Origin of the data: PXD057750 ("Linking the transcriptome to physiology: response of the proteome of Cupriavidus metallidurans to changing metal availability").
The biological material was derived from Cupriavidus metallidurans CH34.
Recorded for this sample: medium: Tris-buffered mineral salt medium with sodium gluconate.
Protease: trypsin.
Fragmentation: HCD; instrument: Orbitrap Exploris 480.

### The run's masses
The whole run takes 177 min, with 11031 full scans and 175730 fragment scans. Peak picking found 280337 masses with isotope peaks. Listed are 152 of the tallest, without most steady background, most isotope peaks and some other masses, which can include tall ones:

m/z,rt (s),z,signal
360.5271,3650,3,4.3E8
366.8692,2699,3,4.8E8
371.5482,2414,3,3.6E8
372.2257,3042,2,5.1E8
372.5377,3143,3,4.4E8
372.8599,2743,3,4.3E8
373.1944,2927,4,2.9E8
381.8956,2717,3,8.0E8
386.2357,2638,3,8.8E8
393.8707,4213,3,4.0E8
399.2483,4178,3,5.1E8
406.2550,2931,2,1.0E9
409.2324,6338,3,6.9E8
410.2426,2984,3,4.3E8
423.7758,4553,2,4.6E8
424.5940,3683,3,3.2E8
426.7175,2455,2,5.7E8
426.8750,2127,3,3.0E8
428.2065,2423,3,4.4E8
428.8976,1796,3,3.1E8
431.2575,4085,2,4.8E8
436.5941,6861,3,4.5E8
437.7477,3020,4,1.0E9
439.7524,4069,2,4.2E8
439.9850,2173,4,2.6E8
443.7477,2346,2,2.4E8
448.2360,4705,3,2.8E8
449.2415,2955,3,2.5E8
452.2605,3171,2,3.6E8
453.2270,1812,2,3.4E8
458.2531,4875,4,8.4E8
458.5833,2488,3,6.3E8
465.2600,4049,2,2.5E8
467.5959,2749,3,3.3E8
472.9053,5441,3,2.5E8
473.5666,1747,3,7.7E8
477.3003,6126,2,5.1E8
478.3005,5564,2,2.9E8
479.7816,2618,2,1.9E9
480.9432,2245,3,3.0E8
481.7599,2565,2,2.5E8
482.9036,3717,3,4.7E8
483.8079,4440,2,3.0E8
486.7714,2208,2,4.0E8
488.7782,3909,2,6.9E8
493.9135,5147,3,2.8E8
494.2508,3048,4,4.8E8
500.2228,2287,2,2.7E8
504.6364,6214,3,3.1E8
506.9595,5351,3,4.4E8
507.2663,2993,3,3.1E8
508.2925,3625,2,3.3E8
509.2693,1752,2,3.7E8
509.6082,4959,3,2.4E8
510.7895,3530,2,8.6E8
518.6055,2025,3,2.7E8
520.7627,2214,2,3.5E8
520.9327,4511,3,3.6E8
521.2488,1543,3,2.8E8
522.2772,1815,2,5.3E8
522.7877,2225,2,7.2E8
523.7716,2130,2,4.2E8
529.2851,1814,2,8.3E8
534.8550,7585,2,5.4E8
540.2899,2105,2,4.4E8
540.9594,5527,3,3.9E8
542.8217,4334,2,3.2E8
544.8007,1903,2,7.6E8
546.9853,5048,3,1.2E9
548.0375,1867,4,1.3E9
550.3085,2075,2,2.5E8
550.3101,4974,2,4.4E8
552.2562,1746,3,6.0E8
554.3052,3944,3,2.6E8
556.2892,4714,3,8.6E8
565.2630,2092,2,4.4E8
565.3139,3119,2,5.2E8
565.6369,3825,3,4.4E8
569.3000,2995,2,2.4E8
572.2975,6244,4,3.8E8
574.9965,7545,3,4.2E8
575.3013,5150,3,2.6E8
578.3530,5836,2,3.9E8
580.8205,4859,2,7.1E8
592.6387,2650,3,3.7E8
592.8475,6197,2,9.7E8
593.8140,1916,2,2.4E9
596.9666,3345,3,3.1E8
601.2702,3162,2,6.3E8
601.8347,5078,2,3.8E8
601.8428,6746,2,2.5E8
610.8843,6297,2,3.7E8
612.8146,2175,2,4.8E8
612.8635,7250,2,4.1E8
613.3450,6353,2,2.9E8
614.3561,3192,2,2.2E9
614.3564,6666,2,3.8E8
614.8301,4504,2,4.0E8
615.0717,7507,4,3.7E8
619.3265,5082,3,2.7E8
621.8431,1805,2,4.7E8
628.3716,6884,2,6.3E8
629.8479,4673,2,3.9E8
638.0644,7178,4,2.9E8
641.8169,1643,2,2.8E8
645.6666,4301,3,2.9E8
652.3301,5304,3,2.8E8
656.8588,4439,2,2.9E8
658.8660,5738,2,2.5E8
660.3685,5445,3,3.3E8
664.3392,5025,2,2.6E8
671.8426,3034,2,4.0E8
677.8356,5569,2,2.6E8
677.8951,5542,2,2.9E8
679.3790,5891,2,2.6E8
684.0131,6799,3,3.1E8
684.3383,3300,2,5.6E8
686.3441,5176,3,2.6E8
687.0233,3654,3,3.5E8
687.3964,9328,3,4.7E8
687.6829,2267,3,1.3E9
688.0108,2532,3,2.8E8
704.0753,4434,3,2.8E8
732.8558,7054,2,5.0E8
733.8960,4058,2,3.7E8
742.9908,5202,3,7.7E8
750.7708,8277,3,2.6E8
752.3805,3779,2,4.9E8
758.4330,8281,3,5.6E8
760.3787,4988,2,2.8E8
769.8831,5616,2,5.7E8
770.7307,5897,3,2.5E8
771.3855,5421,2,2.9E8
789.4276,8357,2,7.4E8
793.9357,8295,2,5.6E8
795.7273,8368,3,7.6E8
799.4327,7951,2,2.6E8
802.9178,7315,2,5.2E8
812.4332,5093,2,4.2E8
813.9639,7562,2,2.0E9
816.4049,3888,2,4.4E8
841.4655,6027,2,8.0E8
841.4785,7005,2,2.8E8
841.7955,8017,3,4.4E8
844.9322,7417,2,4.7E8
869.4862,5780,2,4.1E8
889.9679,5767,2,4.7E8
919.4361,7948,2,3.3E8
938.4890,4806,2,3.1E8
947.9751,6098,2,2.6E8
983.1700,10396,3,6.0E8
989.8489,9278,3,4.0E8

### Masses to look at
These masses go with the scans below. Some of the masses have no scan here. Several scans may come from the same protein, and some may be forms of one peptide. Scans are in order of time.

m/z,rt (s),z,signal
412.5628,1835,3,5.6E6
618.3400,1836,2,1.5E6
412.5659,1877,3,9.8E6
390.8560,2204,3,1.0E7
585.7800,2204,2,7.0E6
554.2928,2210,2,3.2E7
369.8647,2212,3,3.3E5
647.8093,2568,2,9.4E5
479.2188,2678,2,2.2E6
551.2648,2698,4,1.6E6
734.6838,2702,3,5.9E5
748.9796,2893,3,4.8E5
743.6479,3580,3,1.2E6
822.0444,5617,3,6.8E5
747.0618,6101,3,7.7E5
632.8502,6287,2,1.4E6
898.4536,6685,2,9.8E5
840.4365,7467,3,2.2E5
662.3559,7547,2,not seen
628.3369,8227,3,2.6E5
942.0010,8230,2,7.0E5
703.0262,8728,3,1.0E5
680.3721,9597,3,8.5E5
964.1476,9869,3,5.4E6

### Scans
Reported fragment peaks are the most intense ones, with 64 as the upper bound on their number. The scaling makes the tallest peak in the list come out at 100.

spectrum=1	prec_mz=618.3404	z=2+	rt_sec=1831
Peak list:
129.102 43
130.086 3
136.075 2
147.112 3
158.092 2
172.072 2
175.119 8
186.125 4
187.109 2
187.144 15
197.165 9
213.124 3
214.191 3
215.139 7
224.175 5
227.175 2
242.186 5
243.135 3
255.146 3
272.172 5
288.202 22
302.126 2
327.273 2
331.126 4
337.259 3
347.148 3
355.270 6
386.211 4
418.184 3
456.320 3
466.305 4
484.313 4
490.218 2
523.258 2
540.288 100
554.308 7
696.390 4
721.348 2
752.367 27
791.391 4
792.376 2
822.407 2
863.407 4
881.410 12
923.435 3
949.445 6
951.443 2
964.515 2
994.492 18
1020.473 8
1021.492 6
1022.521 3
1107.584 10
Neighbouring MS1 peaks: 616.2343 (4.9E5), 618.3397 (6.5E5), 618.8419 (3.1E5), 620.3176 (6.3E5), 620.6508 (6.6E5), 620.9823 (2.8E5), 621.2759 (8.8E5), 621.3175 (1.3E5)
Sequences that fit:
1) KLIEPDPGNPR (confident)
Explained peaks:
- y(1)-NH3, 158.092
- int GN, 172.072
- y(1), 175.119
- a(2), 214.191
- int IE-CO, 215.139
- b(2)-H2O, 224.175
- int LI, 227.175
- b(2), 242.186
- int IE, 243.135
- y(2)-NH3, 255.146
- y(2), 272.172
- a(3), 327.273
- b(3)-H2O, 337.259
- b(3), 355.270
- y(3), 386.211
- a(4), 456.320
- b(4)-H2O, 466.305
- b(4), 484.313
- y(5)-NH3, 523.258
- y(5), 540.288
- b(6), 696.390
- y(7), 752.367
- y(8)-H2O, 863.407
- y(8), 881.410
- b(9), 964.515
- y(9), 994.492
- y(10), 1107.584

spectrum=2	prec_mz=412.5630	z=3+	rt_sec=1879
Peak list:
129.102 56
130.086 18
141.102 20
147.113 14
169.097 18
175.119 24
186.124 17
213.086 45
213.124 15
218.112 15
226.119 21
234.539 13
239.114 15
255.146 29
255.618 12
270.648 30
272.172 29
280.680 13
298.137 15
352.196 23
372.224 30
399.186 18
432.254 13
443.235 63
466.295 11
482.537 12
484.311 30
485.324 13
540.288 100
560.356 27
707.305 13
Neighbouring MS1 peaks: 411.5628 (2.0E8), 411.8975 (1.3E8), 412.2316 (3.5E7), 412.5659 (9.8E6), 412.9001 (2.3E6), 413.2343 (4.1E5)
Same neutral mass as scan 1, at another charge. Recurring here: that scan's b(4), y(1), y(2) and y(5).
Sequences that fit:
1) KLIEPDPGNPR (confident)
Explained peaks:
- y(1), 175.119
- int PD, 213.086
- y(2)-NH3, 255.146
- y(5)^2+, 270.648
- y(2), 272.172
- y(4), 443.235
- b(4), 484.311
- y(5), 540.288

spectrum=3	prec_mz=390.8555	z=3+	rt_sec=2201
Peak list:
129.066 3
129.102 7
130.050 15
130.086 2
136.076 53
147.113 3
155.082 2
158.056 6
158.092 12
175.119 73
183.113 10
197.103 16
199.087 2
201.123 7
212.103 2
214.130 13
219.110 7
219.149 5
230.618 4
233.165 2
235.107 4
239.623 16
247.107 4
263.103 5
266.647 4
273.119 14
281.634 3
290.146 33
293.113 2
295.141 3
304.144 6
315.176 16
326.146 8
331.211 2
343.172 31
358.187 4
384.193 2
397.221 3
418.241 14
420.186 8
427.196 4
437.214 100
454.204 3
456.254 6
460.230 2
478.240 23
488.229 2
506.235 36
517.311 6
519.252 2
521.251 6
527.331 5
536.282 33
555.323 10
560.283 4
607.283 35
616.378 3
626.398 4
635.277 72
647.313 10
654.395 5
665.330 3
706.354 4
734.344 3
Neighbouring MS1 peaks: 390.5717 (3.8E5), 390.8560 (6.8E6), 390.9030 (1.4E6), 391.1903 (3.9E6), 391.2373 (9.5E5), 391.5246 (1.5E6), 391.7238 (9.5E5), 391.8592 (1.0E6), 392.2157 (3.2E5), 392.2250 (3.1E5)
Sequences that fit:
1) GREYEVFDR (confident)
Explained peaks:
- imm(Y), 136.076
- y(1)-NH3, 158.092
- y(1), 175.119
- b(2)-NH3, 197.103
- b(2), 214.130
- y(3)^2+, 219.110
- int FD-CO, 235.107
- int FD, 263.103
- y(2)-NH3, 273.119
- y(2), 290.146
- int EY, 293.113
- a(3), 315.176
- b(3)-NH3, 326.146
- b(3), 343.172
- y(3)-NH3, 420.186
- y(3), 437.214
- a(4), 478.240
- b(4)-H2O, 488.229
- b(4), 506.235
- y(4)-NH3, 519.252
- y(4), 536.282
- a(5), 607.283
- b(5), 635.277
- y(5)-H2O, 647.313
- y(5), 665.330
- a(6), 706.354
- b(6), 734.344

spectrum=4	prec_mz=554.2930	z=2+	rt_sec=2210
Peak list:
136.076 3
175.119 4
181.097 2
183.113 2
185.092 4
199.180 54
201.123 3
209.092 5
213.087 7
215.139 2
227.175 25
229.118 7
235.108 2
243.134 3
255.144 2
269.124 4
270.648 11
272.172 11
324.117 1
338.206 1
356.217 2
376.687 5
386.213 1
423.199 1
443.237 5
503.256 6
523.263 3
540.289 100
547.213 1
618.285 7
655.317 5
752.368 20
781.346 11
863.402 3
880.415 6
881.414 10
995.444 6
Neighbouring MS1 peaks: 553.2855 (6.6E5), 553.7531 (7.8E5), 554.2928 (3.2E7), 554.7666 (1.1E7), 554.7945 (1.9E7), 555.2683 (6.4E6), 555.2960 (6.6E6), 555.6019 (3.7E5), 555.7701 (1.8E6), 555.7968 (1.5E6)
Relative to scan 1, the neutral mass is about 128.09 Da lighter. The peaks in common include that scan's y(1), y(2), y(3), y(5), y(7) and y(8). Moved by the same mass: scan 1's b(3) to 227.175 (b(2) here), b(4) to 356.217 (b(3) here).
Sequences that fit:
1) LIEPDPGNPR (confident)
Explained peaks:
- y(1), 175.119
- int PD-CO, 185.092
- a(2), 199.180
- int PD, 213.087
- int IE-CO, 215.139
- b(2), 227.175
- int IE, 243.134
- y(2)-NH3, 255.144
- int PGN, 269.124
- y(5)^2+, 270.648
- y(2), 272.172
- b(3)-H2O, 338.206
- b(3), 356.217
- y(7)^2+, 376.687
- y(3), 386.213
- y(4), 443.237
- y(5)-NH3, 523.263
- y(5), 540.289
- y(6), 655.317
- y(7), 752.368
- y(8)-H2O, 863.402
- y(8), 881.414
Likely interfering peptide: LDVYDAQER (2+, m/z 554.77): b(2) 229.118, y(4) 503.256, y(5) 618.285, y(6) 781.346, y(7) 880.415, y(8) 995.444

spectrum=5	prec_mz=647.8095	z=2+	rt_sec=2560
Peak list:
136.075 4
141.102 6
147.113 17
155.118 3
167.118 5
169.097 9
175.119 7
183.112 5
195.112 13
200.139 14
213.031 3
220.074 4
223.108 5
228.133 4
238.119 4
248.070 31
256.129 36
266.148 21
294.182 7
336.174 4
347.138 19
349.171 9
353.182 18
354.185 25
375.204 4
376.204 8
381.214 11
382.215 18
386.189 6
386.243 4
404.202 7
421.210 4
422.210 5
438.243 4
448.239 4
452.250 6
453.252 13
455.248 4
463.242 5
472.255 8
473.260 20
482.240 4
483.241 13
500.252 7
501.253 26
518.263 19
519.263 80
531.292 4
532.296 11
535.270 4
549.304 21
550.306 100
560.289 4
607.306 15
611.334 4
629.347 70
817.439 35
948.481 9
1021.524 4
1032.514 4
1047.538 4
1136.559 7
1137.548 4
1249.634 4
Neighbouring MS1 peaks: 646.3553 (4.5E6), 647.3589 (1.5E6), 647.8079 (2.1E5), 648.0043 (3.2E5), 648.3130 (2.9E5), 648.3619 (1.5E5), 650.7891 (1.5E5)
Sequences that fit:
1) SC(cam)VMPISGTAGSK (confident)
Explained peaks:
- y(1), 147.113
- a(2), 220.074
- b(2), 248.070
- b(3), 347.138
- y(7), 607.306
- y(9), 817.439
- y(10), 948.481

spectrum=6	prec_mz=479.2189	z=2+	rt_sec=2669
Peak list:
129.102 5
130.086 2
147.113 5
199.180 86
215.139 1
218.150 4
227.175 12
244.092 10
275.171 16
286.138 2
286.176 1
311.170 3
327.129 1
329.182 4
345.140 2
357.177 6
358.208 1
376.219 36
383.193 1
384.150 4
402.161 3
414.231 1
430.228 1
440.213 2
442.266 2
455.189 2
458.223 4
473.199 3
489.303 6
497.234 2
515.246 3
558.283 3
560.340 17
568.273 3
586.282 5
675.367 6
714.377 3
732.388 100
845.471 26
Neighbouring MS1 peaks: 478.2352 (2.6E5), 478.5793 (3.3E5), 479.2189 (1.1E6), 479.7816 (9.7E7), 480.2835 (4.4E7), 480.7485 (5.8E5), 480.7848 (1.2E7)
Sequences that fit:
1) EYEVFDR (doubtful)
Explained peaks: no ion series assigned
Likely interfering peptide: IIGDAITGAK (2+, m/z 479.78): y(1) 147.113, y(2) 218.150, b(2) 227.175, y(3) 275.171, y(4) 376.219, y(5) 489.303, y(6) 560.340, y(7) 675.367, y(8) 732.388, y(9) 845.471

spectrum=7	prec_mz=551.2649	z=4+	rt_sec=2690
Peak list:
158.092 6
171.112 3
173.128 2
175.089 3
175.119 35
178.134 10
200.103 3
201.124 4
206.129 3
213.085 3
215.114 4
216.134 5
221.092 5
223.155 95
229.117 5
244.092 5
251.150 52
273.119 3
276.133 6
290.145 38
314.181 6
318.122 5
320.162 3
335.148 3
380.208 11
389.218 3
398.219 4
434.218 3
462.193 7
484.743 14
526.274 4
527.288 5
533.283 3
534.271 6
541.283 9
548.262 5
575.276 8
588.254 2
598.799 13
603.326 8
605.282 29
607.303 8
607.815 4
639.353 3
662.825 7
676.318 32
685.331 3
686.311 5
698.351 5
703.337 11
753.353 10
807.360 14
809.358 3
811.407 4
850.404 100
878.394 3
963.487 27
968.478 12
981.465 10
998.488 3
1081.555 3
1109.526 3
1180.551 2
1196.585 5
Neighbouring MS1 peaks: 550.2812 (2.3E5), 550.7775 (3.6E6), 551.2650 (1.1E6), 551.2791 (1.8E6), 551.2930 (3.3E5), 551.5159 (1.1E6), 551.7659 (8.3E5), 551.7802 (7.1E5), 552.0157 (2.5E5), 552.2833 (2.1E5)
Sequences that fit:
1) SKPRPTDADIDQAMAGNVC(cam)R (confident)
Explained peaks:
- y(1)-NH3, 158.092
- y(1), 175.119
- b(2), 216.134
- y(2)-NH3, 318.122
- y(2), 335.148
- y(3), 434.218
- b(9)^2+, 484.743
- b(10)^2+, 541.283
- y(4), 548.262
- y(5)-NH3, 588.254
- b(11)^2+, 598.799
- y(5), 605.282
- b(12)^2+, 662.825
- y(6), 676.318
- b(13)^2+, 698.351
- y(7), 807.360
- y(8), 878.394
- b(9), 968.478
- b(10), 1081.555
- b(11), 1196.585

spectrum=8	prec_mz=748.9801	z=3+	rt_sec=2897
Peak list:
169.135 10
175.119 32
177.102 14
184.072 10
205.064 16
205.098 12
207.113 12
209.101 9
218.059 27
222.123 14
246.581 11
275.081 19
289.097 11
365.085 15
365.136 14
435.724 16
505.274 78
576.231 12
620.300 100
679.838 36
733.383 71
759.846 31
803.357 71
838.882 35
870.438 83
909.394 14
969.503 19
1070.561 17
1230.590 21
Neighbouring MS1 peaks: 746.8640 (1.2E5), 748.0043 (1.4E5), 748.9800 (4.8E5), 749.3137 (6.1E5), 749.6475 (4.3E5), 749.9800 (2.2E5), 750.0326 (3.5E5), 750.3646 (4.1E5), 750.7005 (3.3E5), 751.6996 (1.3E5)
Sequences that fit:
1) FGC(cam)GM(ox)ASC(cam)GAC(cam)TVHIN(deam)GTATR (confident)
Explained peaks:
- y(1), 175.119
- a(2), 177.102
- int GM(ox), 205.064
- b(2), 205.098
- int GC(cam), 218.059
- int GC(cam)G, 275.081
- int C(cam)GA, 289.097
- y(8)^2+, 435.724
- y(5), 505.274
- y(6), 620.300
- y(13)^2+, 679.838
- y(7), 733.383
- y(14)^2+, 759.846
- y(15)^2+, 803.357
- y(16)^2+, 838.882
- y(8), 870.438
- y(9), 969.503
- y(10), 1070.561
- y(11), 1230.590

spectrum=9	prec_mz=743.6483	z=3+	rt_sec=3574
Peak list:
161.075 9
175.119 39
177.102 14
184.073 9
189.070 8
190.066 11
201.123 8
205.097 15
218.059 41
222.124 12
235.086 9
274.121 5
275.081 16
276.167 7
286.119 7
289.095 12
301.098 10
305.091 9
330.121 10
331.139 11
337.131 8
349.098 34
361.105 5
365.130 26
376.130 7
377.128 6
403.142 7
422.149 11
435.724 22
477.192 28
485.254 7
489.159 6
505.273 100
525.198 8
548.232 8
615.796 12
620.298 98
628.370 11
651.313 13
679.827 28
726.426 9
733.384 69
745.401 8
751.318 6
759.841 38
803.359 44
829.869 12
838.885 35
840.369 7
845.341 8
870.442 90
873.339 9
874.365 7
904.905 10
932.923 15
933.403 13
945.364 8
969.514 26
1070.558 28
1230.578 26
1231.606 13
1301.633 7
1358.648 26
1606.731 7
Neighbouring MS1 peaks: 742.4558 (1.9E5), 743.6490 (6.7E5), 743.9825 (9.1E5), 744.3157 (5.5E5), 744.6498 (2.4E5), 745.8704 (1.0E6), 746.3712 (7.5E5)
Against scan 8, this peptide measures about 16.00 Da lighter. The peaks in common include that scan's y(8)^2+, y(9), y(10), y(11), y(13)^2+, y(14)^2+, y(15)^2+ and y(16)^2+.
Sequences that fit:
1) FGC(cam)GMASC(cam)GAC(cam)TVHIN(deam)GTATR (confident)
Explained peaks:
- int GM-CO, 161.075
- y(1), 175.119
- a(2), 177.102
- int GM, 189.070
- int GC(cam)-CO, 190.066
- int TV, 201.123
- b(2), 205.097
- int GC(cam), 218.059
- int GC(cam)G, 275.081
- y(2), 276.167
- int C(cam)GA, 289.095
- int SC(cam)G, 305.091
- a(3), 337.131
- int C(cam)GM, 349.098
- b(3), 365.130
- int ASC(cam)G, 376.130
- b(4), 422.149
- y(8)^2+, 435.724
- y(9)^2+, 485.254
- y(5), 505.273
- y(11)^2+, 615.796
- y(6), 620.298
- y(12)^2+, 651.313
- y(13)^2+, 679.827
- y(7), 733.384
- y(14)-NH3^2+, 751.318
- y(14)^2+, 759.841
- y(15)^2+, 803.359
- y(16)-H2O^2+, 829.869
- y(16)^2+, 838.885
- y(8), 870.442
- y(18)^2+, 932.923
- y(9), 969.514
- y(10), 1070.558
- y(11), 1230.578
- y(12), 1301.633
- y(13), 1358.648

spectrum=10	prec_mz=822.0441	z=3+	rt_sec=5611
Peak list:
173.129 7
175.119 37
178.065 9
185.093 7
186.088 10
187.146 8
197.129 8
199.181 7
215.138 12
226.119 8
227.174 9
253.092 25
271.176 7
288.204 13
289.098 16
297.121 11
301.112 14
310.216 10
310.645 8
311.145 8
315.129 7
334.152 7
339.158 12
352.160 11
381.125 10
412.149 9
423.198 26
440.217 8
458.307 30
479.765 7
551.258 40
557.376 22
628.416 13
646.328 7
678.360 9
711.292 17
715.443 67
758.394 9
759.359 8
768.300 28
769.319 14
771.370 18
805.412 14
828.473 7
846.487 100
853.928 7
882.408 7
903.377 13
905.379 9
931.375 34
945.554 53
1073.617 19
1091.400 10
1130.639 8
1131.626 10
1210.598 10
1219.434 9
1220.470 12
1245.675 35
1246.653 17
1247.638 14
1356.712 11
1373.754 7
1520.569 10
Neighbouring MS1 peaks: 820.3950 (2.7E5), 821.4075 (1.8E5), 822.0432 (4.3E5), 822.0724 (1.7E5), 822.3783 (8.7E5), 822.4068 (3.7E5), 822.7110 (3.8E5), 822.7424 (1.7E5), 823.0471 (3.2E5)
Sequences that fit:
1) HDVAQC(cam)GYC(cam)QN(deam)GQVMSAVGLLR (fairly confident)
Explained peaks:
- y(1), 175.119
- int GQ, 186.088
- int LL-CO, 199.181
- int LL, 227.174
- b(2), 253.092
- y(2)-NH3, 271.176
- y(2), 288.204
- int QC(cam), 289.098
- int QN(deam)G, 301.112
- b(3)-H2O, 334.152
- b(3), 352.160
- int C(cam)GY, 381.125
- b(4), 423.198
- y(4), 458.307
- b(5), 551.258
- y(5), 557.376
- y(6), 628.416
- y(13)-H2O^2+, 678.360
- b(6), 711.292
- y(7), 715.443
- b(7), 768.300
- y(8)-H2O, 828.473
- y(8), 846.487
- a(8), 903.377
- b(8), 931.375
- y(9), 945.554
- y(10), 1073.617
- b(9), 1091.400
- y(11), 1130.639
- y(12), 1245.675
- y(13)-NH3, 1356.712

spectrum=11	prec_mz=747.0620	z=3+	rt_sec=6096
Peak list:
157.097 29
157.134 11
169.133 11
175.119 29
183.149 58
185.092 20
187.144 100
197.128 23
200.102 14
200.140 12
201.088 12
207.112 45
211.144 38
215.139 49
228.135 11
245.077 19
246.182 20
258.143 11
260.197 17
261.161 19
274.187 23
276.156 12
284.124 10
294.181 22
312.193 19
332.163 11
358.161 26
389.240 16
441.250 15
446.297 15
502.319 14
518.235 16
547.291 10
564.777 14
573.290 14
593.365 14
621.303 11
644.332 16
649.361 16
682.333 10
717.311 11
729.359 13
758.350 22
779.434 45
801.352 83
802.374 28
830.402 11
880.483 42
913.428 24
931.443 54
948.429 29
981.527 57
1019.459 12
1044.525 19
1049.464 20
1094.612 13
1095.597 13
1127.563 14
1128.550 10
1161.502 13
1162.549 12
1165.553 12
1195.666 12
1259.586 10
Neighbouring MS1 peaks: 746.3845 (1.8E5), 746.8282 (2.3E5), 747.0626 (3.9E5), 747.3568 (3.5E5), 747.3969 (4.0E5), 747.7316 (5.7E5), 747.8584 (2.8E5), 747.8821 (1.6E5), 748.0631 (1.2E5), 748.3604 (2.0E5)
Sequences that fit:
1) TLTKNDEEITLTTGEFSVLK (confident)
Explained peaks:
- a(2), 187.144
- b(2)-H2O, 197.128
- b(2), 215.139
- y(2), 260.197
- y(4), 446.297
- b(10)-NH3^2+, 564.777
- b(10)^2+, 573.290
- y(5), 593.365
- y(7), 779.434
- y(8), 880.483
- b(8)-H2O, 913.428
- b(8), 931.443
- y(9), 981.527
- b(9), 1044.525
- y(10), 1094.612
- b(10)-H2O, 1127.563
- b(10)-NH3, 1128.550
- y(11), 1195.666

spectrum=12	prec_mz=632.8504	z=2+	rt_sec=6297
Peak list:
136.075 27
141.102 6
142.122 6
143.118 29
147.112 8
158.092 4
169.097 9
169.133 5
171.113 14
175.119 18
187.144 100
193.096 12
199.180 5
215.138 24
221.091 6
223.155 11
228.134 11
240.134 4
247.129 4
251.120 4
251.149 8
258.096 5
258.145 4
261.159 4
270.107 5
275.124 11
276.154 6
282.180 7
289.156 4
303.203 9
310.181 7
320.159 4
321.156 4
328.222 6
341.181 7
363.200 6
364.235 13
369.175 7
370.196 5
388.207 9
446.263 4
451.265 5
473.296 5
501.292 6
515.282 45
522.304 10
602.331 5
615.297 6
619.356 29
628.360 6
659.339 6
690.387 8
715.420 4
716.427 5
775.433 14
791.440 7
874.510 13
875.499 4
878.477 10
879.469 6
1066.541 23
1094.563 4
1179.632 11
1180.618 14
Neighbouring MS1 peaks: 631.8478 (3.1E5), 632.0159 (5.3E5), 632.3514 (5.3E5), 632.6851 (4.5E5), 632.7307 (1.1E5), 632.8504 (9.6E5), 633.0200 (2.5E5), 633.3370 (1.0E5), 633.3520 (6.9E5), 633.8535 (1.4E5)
Sequences that fit:
1) GLGYVFIPDGVK (confident)
Explained peaks:
- imm(Y), 136.075
- a(2), 143.118
- y(1), 147.112
- b(2), 171.113
- b(3), 228.134
- int PDG, 270.107
- y(3), 303.203
- int GYV, 320.159
- int PDGV, 369.175
- y(5), 515.282
- y(6), 628.360
- y(7), 775.433
- y(8), 874.510

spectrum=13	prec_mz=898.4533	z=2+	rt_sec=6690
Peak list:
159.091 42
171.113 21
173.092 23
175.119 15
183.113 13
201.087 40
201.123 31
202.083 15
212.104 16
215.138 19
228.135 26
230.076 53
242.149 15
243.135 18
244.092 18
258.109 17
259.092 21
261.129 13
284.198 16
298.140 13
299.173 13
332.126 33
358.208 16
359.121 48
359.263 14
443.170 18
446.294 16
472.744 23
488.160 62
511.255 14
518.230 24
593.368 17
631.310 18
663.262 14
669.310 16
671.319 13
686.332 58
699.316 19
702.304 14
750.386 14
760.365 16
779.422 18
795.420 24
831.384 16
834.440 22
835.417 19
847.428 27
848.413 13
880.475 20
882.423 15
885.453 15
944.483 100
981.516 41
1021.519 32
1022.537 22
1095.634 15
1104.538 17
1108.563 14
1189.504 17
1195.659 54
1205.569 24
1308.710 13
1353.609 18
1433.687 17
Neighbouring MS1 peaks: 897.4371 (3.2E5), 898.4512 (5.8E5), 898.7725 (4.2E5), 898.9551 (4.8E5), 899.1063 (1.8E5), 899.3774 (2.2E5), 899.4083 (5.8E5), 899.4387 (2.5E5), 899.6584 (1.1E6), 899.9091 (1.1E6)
Relative to scan 11, the neutral mass is about 443.27 Da lighter. The peaks in common include that scan's y(4), y(5), y(7), y(8), y(9) and y(11). Moved by the same mass: that scan's b(8) to 488.160 (b(4) here).
Sequences that fit:
1) NDEEITLTTGEFSVLK (confident)
Explained peaks:
- a(2), 202.083
- b(2), 230.076
- b(3), 359.121
- y(3), 359.263
- y(4), 446.294
- b(4), 488.160
- y(5), 593.368
- b(6), 702.304
- y(7), 779.422
- y(8), 880.475
- y(9), 981.516
- y(11), 1195.659

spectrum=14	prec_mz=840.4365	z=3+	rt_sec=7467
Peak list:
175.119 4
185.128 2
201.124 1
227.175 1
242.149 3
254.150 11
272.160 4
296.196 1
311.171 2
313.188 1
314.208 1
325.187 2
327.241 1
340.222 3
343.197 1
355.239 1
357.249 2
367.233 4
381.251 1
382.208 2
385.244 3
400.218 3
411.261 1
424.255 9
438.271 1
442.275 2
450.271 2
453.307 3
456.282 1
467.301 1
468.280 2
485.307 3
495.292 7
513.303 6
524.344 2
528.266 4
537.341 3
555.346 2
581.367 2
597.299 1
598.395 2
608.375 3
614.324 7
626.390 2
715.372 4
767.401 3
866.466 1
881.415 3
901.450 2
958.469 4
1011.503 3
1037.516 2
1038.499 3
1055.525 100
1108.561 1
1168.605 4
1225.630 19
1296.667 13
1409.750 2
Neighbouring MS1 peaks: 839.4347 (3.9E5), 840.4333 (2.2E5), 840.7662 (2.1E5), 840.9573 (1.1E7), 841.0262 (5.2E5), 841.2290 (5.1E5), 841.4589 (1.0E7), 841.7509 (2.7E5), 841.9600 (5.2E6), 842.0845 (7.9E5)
Sequences that fit: unknown
Seems to contain ions of: ASLLAGLPGWTPVQDR (2+, m/z 840.95): y(1) 175.119, b(3) 272.160, b(4) 385.244, b(5) 456.282, b(6) 513.303, y(5) 614.324, b(7) 626.390, y(6) 715.372, y(7) 901.450, y(8) 958.469, y(9) 1055.525, y(10) 1168.605, y(11) 1225.630, y(12) 1296.667, y(13) 1409.750

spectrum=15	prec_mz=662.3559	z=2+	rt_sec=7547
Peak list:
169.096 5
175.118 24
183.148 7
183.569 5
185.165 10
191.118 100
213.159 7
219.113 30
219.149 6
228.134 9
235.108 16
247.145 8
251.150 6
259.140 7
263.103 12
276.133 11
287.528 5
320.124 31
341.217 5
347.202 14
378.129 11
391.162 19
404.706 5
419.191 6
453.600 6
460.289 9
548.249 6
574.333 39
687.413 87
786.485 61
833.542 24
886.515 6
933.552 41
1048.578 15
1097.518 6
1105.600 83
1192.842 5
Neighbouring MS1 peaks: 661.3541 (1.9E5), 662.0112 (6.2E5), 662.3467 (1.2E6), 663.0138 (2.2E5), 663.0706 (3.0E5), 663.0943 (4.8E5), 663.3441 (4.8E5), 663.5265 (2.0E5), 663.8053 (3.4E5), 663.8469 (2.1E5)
Sequences that fit:
1) AFGDFVLNLATR (confident)
Explained peaks:
- y(1), 175.118
- int VL-CO, 185.165
- a(2), 191.118
- int VL, 213.159
- b(2), 219.113
- int FV-CO, 219.149
- int LN, 228.134
- int DF-CO, 235.108
- int FV, 247.145
- y(2)-NH3, 259.140
- int DF, 263.103
- b(3), 276.133
- int FGD, 320.124
- int LNL, 341.217
- y(3), 347.202
- b(4), 391.162
- int GDFV, 419.191
- y(4), 460.289
- y(5), 574.333
- y(6), 687.413
- y(7), 786.485
- y(8), 933.552
- y(9), 1048.578
- y(10), 1105.600

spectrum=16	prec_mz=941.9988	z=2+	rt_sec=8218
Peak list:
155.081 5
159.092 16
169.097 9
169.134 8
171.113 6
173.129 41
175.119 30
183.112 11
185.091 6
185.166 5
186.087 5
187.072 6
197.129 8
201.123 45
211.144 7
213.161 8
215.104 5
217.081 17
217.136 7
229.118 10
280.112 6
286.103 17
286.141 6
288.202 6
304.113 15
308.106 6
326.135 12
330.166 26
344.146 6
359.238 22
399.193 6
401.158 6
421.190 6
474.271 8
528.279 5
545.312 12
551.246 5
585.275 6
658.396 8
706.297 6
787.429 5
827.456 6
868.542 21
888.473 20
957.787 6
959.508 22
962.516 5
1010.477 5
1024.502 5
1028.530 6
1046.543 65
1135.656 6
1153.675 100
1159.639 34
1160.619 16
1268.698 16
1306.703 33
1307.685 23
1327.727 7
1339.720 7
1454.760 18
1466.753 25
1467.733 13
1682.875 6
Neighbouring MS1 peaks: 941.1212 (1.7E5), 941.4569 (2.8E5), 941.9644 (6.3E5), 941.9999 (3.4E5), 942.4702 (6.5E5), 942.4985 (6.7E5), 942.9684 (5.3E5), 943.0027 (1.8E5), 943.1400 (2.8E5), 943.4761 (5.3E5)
Sequences that fit:
1) TVEVDADPSTPLLWALR (confident)
Explained peaks:
- imm(W), 159.092
- a(2), 173.129
- y(1), 175.119
- b(2)-H2O, 183.112
- int PS, 185.091
- int DA, 187.072
- b(2), 201.123
- int PL, 211.144
- int VD, 215.104
- int VE, 229.118
- int VDA, 286.141
- y(2), 288.202
- int EVD-H2O, 326.135
- b(3), 330.166
- int EVD, 344.146
- y(3), 359.238
- y(4), 545.312
- y(5), 658.396
- y(7), 868.542
- y(10)-H2O, 1135.656
- y(10), 1153.675
- y(11), 1268.698
- y(13), 1454.760
- y(15), 1682.875
Likely interfering peptide: SESLC(cam)FLSATELADAIR (2+, m/z 941.96): b(2) 217.081, b(3) 304.113, y(7) 787.429, y(8) 888.473, y(9) 959.508, y(10) 1046.543, y(12) 1306.703

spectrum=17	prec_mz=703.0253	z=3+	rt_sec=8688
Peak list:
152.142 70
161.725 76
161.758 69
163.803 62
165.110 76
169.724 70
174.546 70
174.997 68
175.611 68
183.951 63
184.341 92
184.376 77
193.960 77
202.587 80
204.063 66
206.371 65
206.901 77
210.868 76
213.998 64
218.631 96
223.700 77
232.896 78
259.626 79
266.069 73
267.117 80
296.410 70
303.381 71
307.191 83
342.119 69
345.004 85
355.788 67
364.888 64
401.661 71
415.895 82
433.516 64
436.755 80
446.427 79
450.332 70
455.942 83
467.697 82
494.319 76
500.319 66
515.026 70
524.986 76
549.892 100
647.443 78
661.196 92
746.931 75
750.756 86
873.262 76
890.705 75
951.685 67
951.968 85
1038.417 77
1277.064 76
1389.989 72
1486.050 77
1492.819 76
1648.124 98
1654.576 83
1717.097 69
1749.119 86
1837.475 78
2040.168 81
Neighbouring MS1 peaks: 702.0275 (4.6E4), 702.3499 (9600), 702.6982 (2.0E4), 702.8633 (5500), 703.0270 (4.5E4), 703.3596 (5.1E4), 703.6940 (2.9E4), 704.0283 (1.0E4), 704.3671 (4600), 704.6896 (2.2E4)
Sequences that fit: unidentified

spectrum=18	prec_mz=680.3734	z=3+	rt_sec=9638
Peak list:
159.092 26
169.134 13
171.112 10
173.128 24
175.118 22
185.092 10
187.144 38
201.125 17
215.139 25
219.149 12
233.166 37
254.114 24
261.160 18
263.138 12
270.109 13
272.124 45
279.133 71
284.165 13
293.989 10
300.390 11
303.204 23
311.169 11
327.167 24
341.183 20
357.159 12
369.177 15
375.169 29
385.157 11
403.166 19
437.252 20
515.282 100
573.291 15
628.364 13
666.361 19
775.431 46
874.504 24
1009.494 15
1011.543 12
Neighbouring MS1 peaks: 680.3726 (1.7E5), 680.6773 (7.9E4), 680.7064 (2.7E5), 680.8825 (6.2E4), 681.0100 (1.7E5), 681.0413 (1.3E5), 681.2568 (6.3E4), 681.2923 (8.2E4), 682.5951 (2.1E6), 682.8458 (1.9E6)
Relative to scan 12, this peptide measures about 774.41 Da heavier. Recurring here: scan 12's y(3), y(5), y(6), y(7) and y(8).
Sequences that fit:
1) FIQTVWGLGYVFIPDGVK (fairly confident)
Explained peaks:
- imm(W), 159.092
- a(2), 233.166
- b(2), 261.160
- int PDG, 270.109
- int DGV, 272.124
- y(3), 303.204
- int PDGV, 369.177
- y(5), 515.282
- y(6), 628.364
- y(7), 775.431
- y(8), 874.504

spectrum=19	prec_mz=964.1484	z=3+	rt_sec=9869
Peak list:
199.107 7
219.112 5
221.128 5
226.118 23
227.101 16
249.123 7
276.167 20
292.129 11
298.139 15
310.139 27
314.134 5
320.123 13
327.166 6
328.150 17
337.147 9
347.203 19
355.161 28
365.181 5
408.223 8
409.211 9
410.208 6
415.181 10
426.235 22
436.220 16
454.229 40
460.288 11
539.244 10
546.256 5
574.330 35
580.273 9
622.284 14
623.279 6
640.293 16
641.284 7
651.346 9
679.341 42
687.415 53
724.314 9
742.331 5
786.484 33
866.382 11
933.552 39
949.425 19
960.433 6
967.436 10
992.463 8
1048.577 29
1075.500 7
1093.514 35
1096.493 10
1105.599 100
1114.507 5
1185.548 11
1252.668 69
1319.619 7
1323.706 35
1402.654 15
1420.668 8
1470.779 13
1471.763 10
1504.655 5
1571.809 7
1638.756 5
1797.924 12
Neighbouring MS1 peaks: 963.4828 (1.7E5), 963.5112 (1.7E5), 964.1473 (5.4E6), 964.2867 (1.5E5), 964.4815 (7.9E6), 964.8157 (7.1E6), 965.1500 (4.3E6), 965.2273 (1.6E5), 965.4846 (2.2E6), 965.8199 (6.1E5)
Relative to scan 15, the neutral mass is about 1566.73 Da heavier. Recurring here: scan 15's y(3), y(4), y(5), y(6), y(7), y(8), y(9) and y(10).
Sequences that fit:
1) GPAEVPGAPSETPETFAFGDFVLNLATR (confident)
Explained peaks:
- int TP, 199.107
- int FA, 219.112
- int TF-CO, 221.128
- b(3), 226.118
- int PE, 227.101
- int TF, 249.123
- y(2), 276.167
- int PAE, 298.139
- int ETP-H2O, 310.139
- int PSE, 314.134
- int FGD, 320.123
- a(4), 327.166
- int ETP, 328.150
- b(4)-H2O, 337.147
- y(3), 347.203
- b(4), 355.161
- int PSET, 415.181
- a(5), 426.235
- b(5)-H2O, 436.220
- b(5), 454.229
- y(4), 460.288
- int PGAPSE, 539.244
- int PETFA, 546.256
- y(5), 574.330
- a(8), 651.346
- b(8), 679.341
- y(6), 687.415
- y(7), 786.484
- y(8), 933.552
- b(11), 992.463
- y(9), 1048.577
- b(12)-H2O, 1075.500
- b(12), 1093.514
- y(10), 1105.599
- y(11), 1252.668
- b(14), 1319.619
- y(12), 1323.706
- b(15)-H2O, 1402.654
- b(15), 1420.668
- y(13), 1470.779
- y(14), 1571.809
- b(17), 1638.756
- y(16), 1797.924

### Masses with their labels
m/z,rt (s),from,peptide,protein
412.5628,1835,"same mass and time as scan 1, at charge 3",KLIEPDPGNPR,ompR
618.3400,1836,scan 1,KLIEPDPGNPR,ompR
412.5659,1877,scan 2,KLIEPDPGNPR,ompR
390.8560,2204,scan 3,GREYEVFDR,ompR
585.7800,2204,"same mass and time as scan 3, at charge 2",GREYEVFDR,ompR
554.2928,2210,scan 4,LIEPDPGNPR,ompR
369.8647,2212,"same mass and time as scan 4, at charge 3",LIEPDPGNPR,ompR
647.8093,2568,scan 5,SC(cam)VMPISGTAGSK,iorA
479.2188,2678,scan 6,EYEVFDR (only a guess),"ompR, if the peptide is right"
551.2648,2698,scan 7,SKPRPTDADIDQAMAGNVC(cam)R,iorA
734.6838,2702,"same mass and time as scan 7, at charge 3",SKPRPTDADIDQAMAGNVC(cam)R,iorA
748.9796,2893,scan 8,FGC(cam)GM(ox)ASC(cam)GAC(cam)TVHIN(deam)GTATR,iorA
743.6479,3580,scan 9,FGC(cam)GMASC(cam)GAC(cam)TVHIN(deam)GTATR,iorA
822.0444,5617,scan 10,HDVAQC(cam)GYC(cam)QN(deam)GQVMSAVGLLR,iorA
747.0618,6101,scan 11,TLTKNDEEITLTTGEFSVLK,ompR
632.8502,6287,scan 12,GLGYVFIPDGVK,ompR
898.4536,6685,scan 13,NDEEITLTTGEFSVLK,ompR
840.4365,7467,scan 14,unassigned,-
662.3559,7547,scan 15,AFGDFVLNLATR,ompR
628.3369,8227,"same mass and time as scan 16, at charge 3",TVEVDADPSTPLLWALR,iorA
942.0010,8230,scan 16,TVEVDADPSTPLLWALR,iorA
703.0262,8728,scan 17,unassigned,-
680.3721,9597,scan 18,FIQTVWGLGYVFIPDGVK,ompR
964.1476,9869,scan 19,GPAEVPGAPSETPETFAFGDFVLNLATR,ompR

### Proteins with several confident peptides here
- Scans 1, 2, 3, 4, 11, 12, 13, 15, 18 and 19: 9 peptides of Two-component transcriptional regulator, winged helix family (ompR, Q1LM00). These scans cover residues 125-172, 193-201 and 212-240 of its 240 residues. Scan 6 may belong here too.
- Scans 5, 7, 8, 9, 10 and 16: 5 peptides of Isoquinoline 1-oxidoreductase subunit alpha (iorA, Q1LQU6). These scans cover residues 10-26, 36-69 and 92-133 of its 152 residues.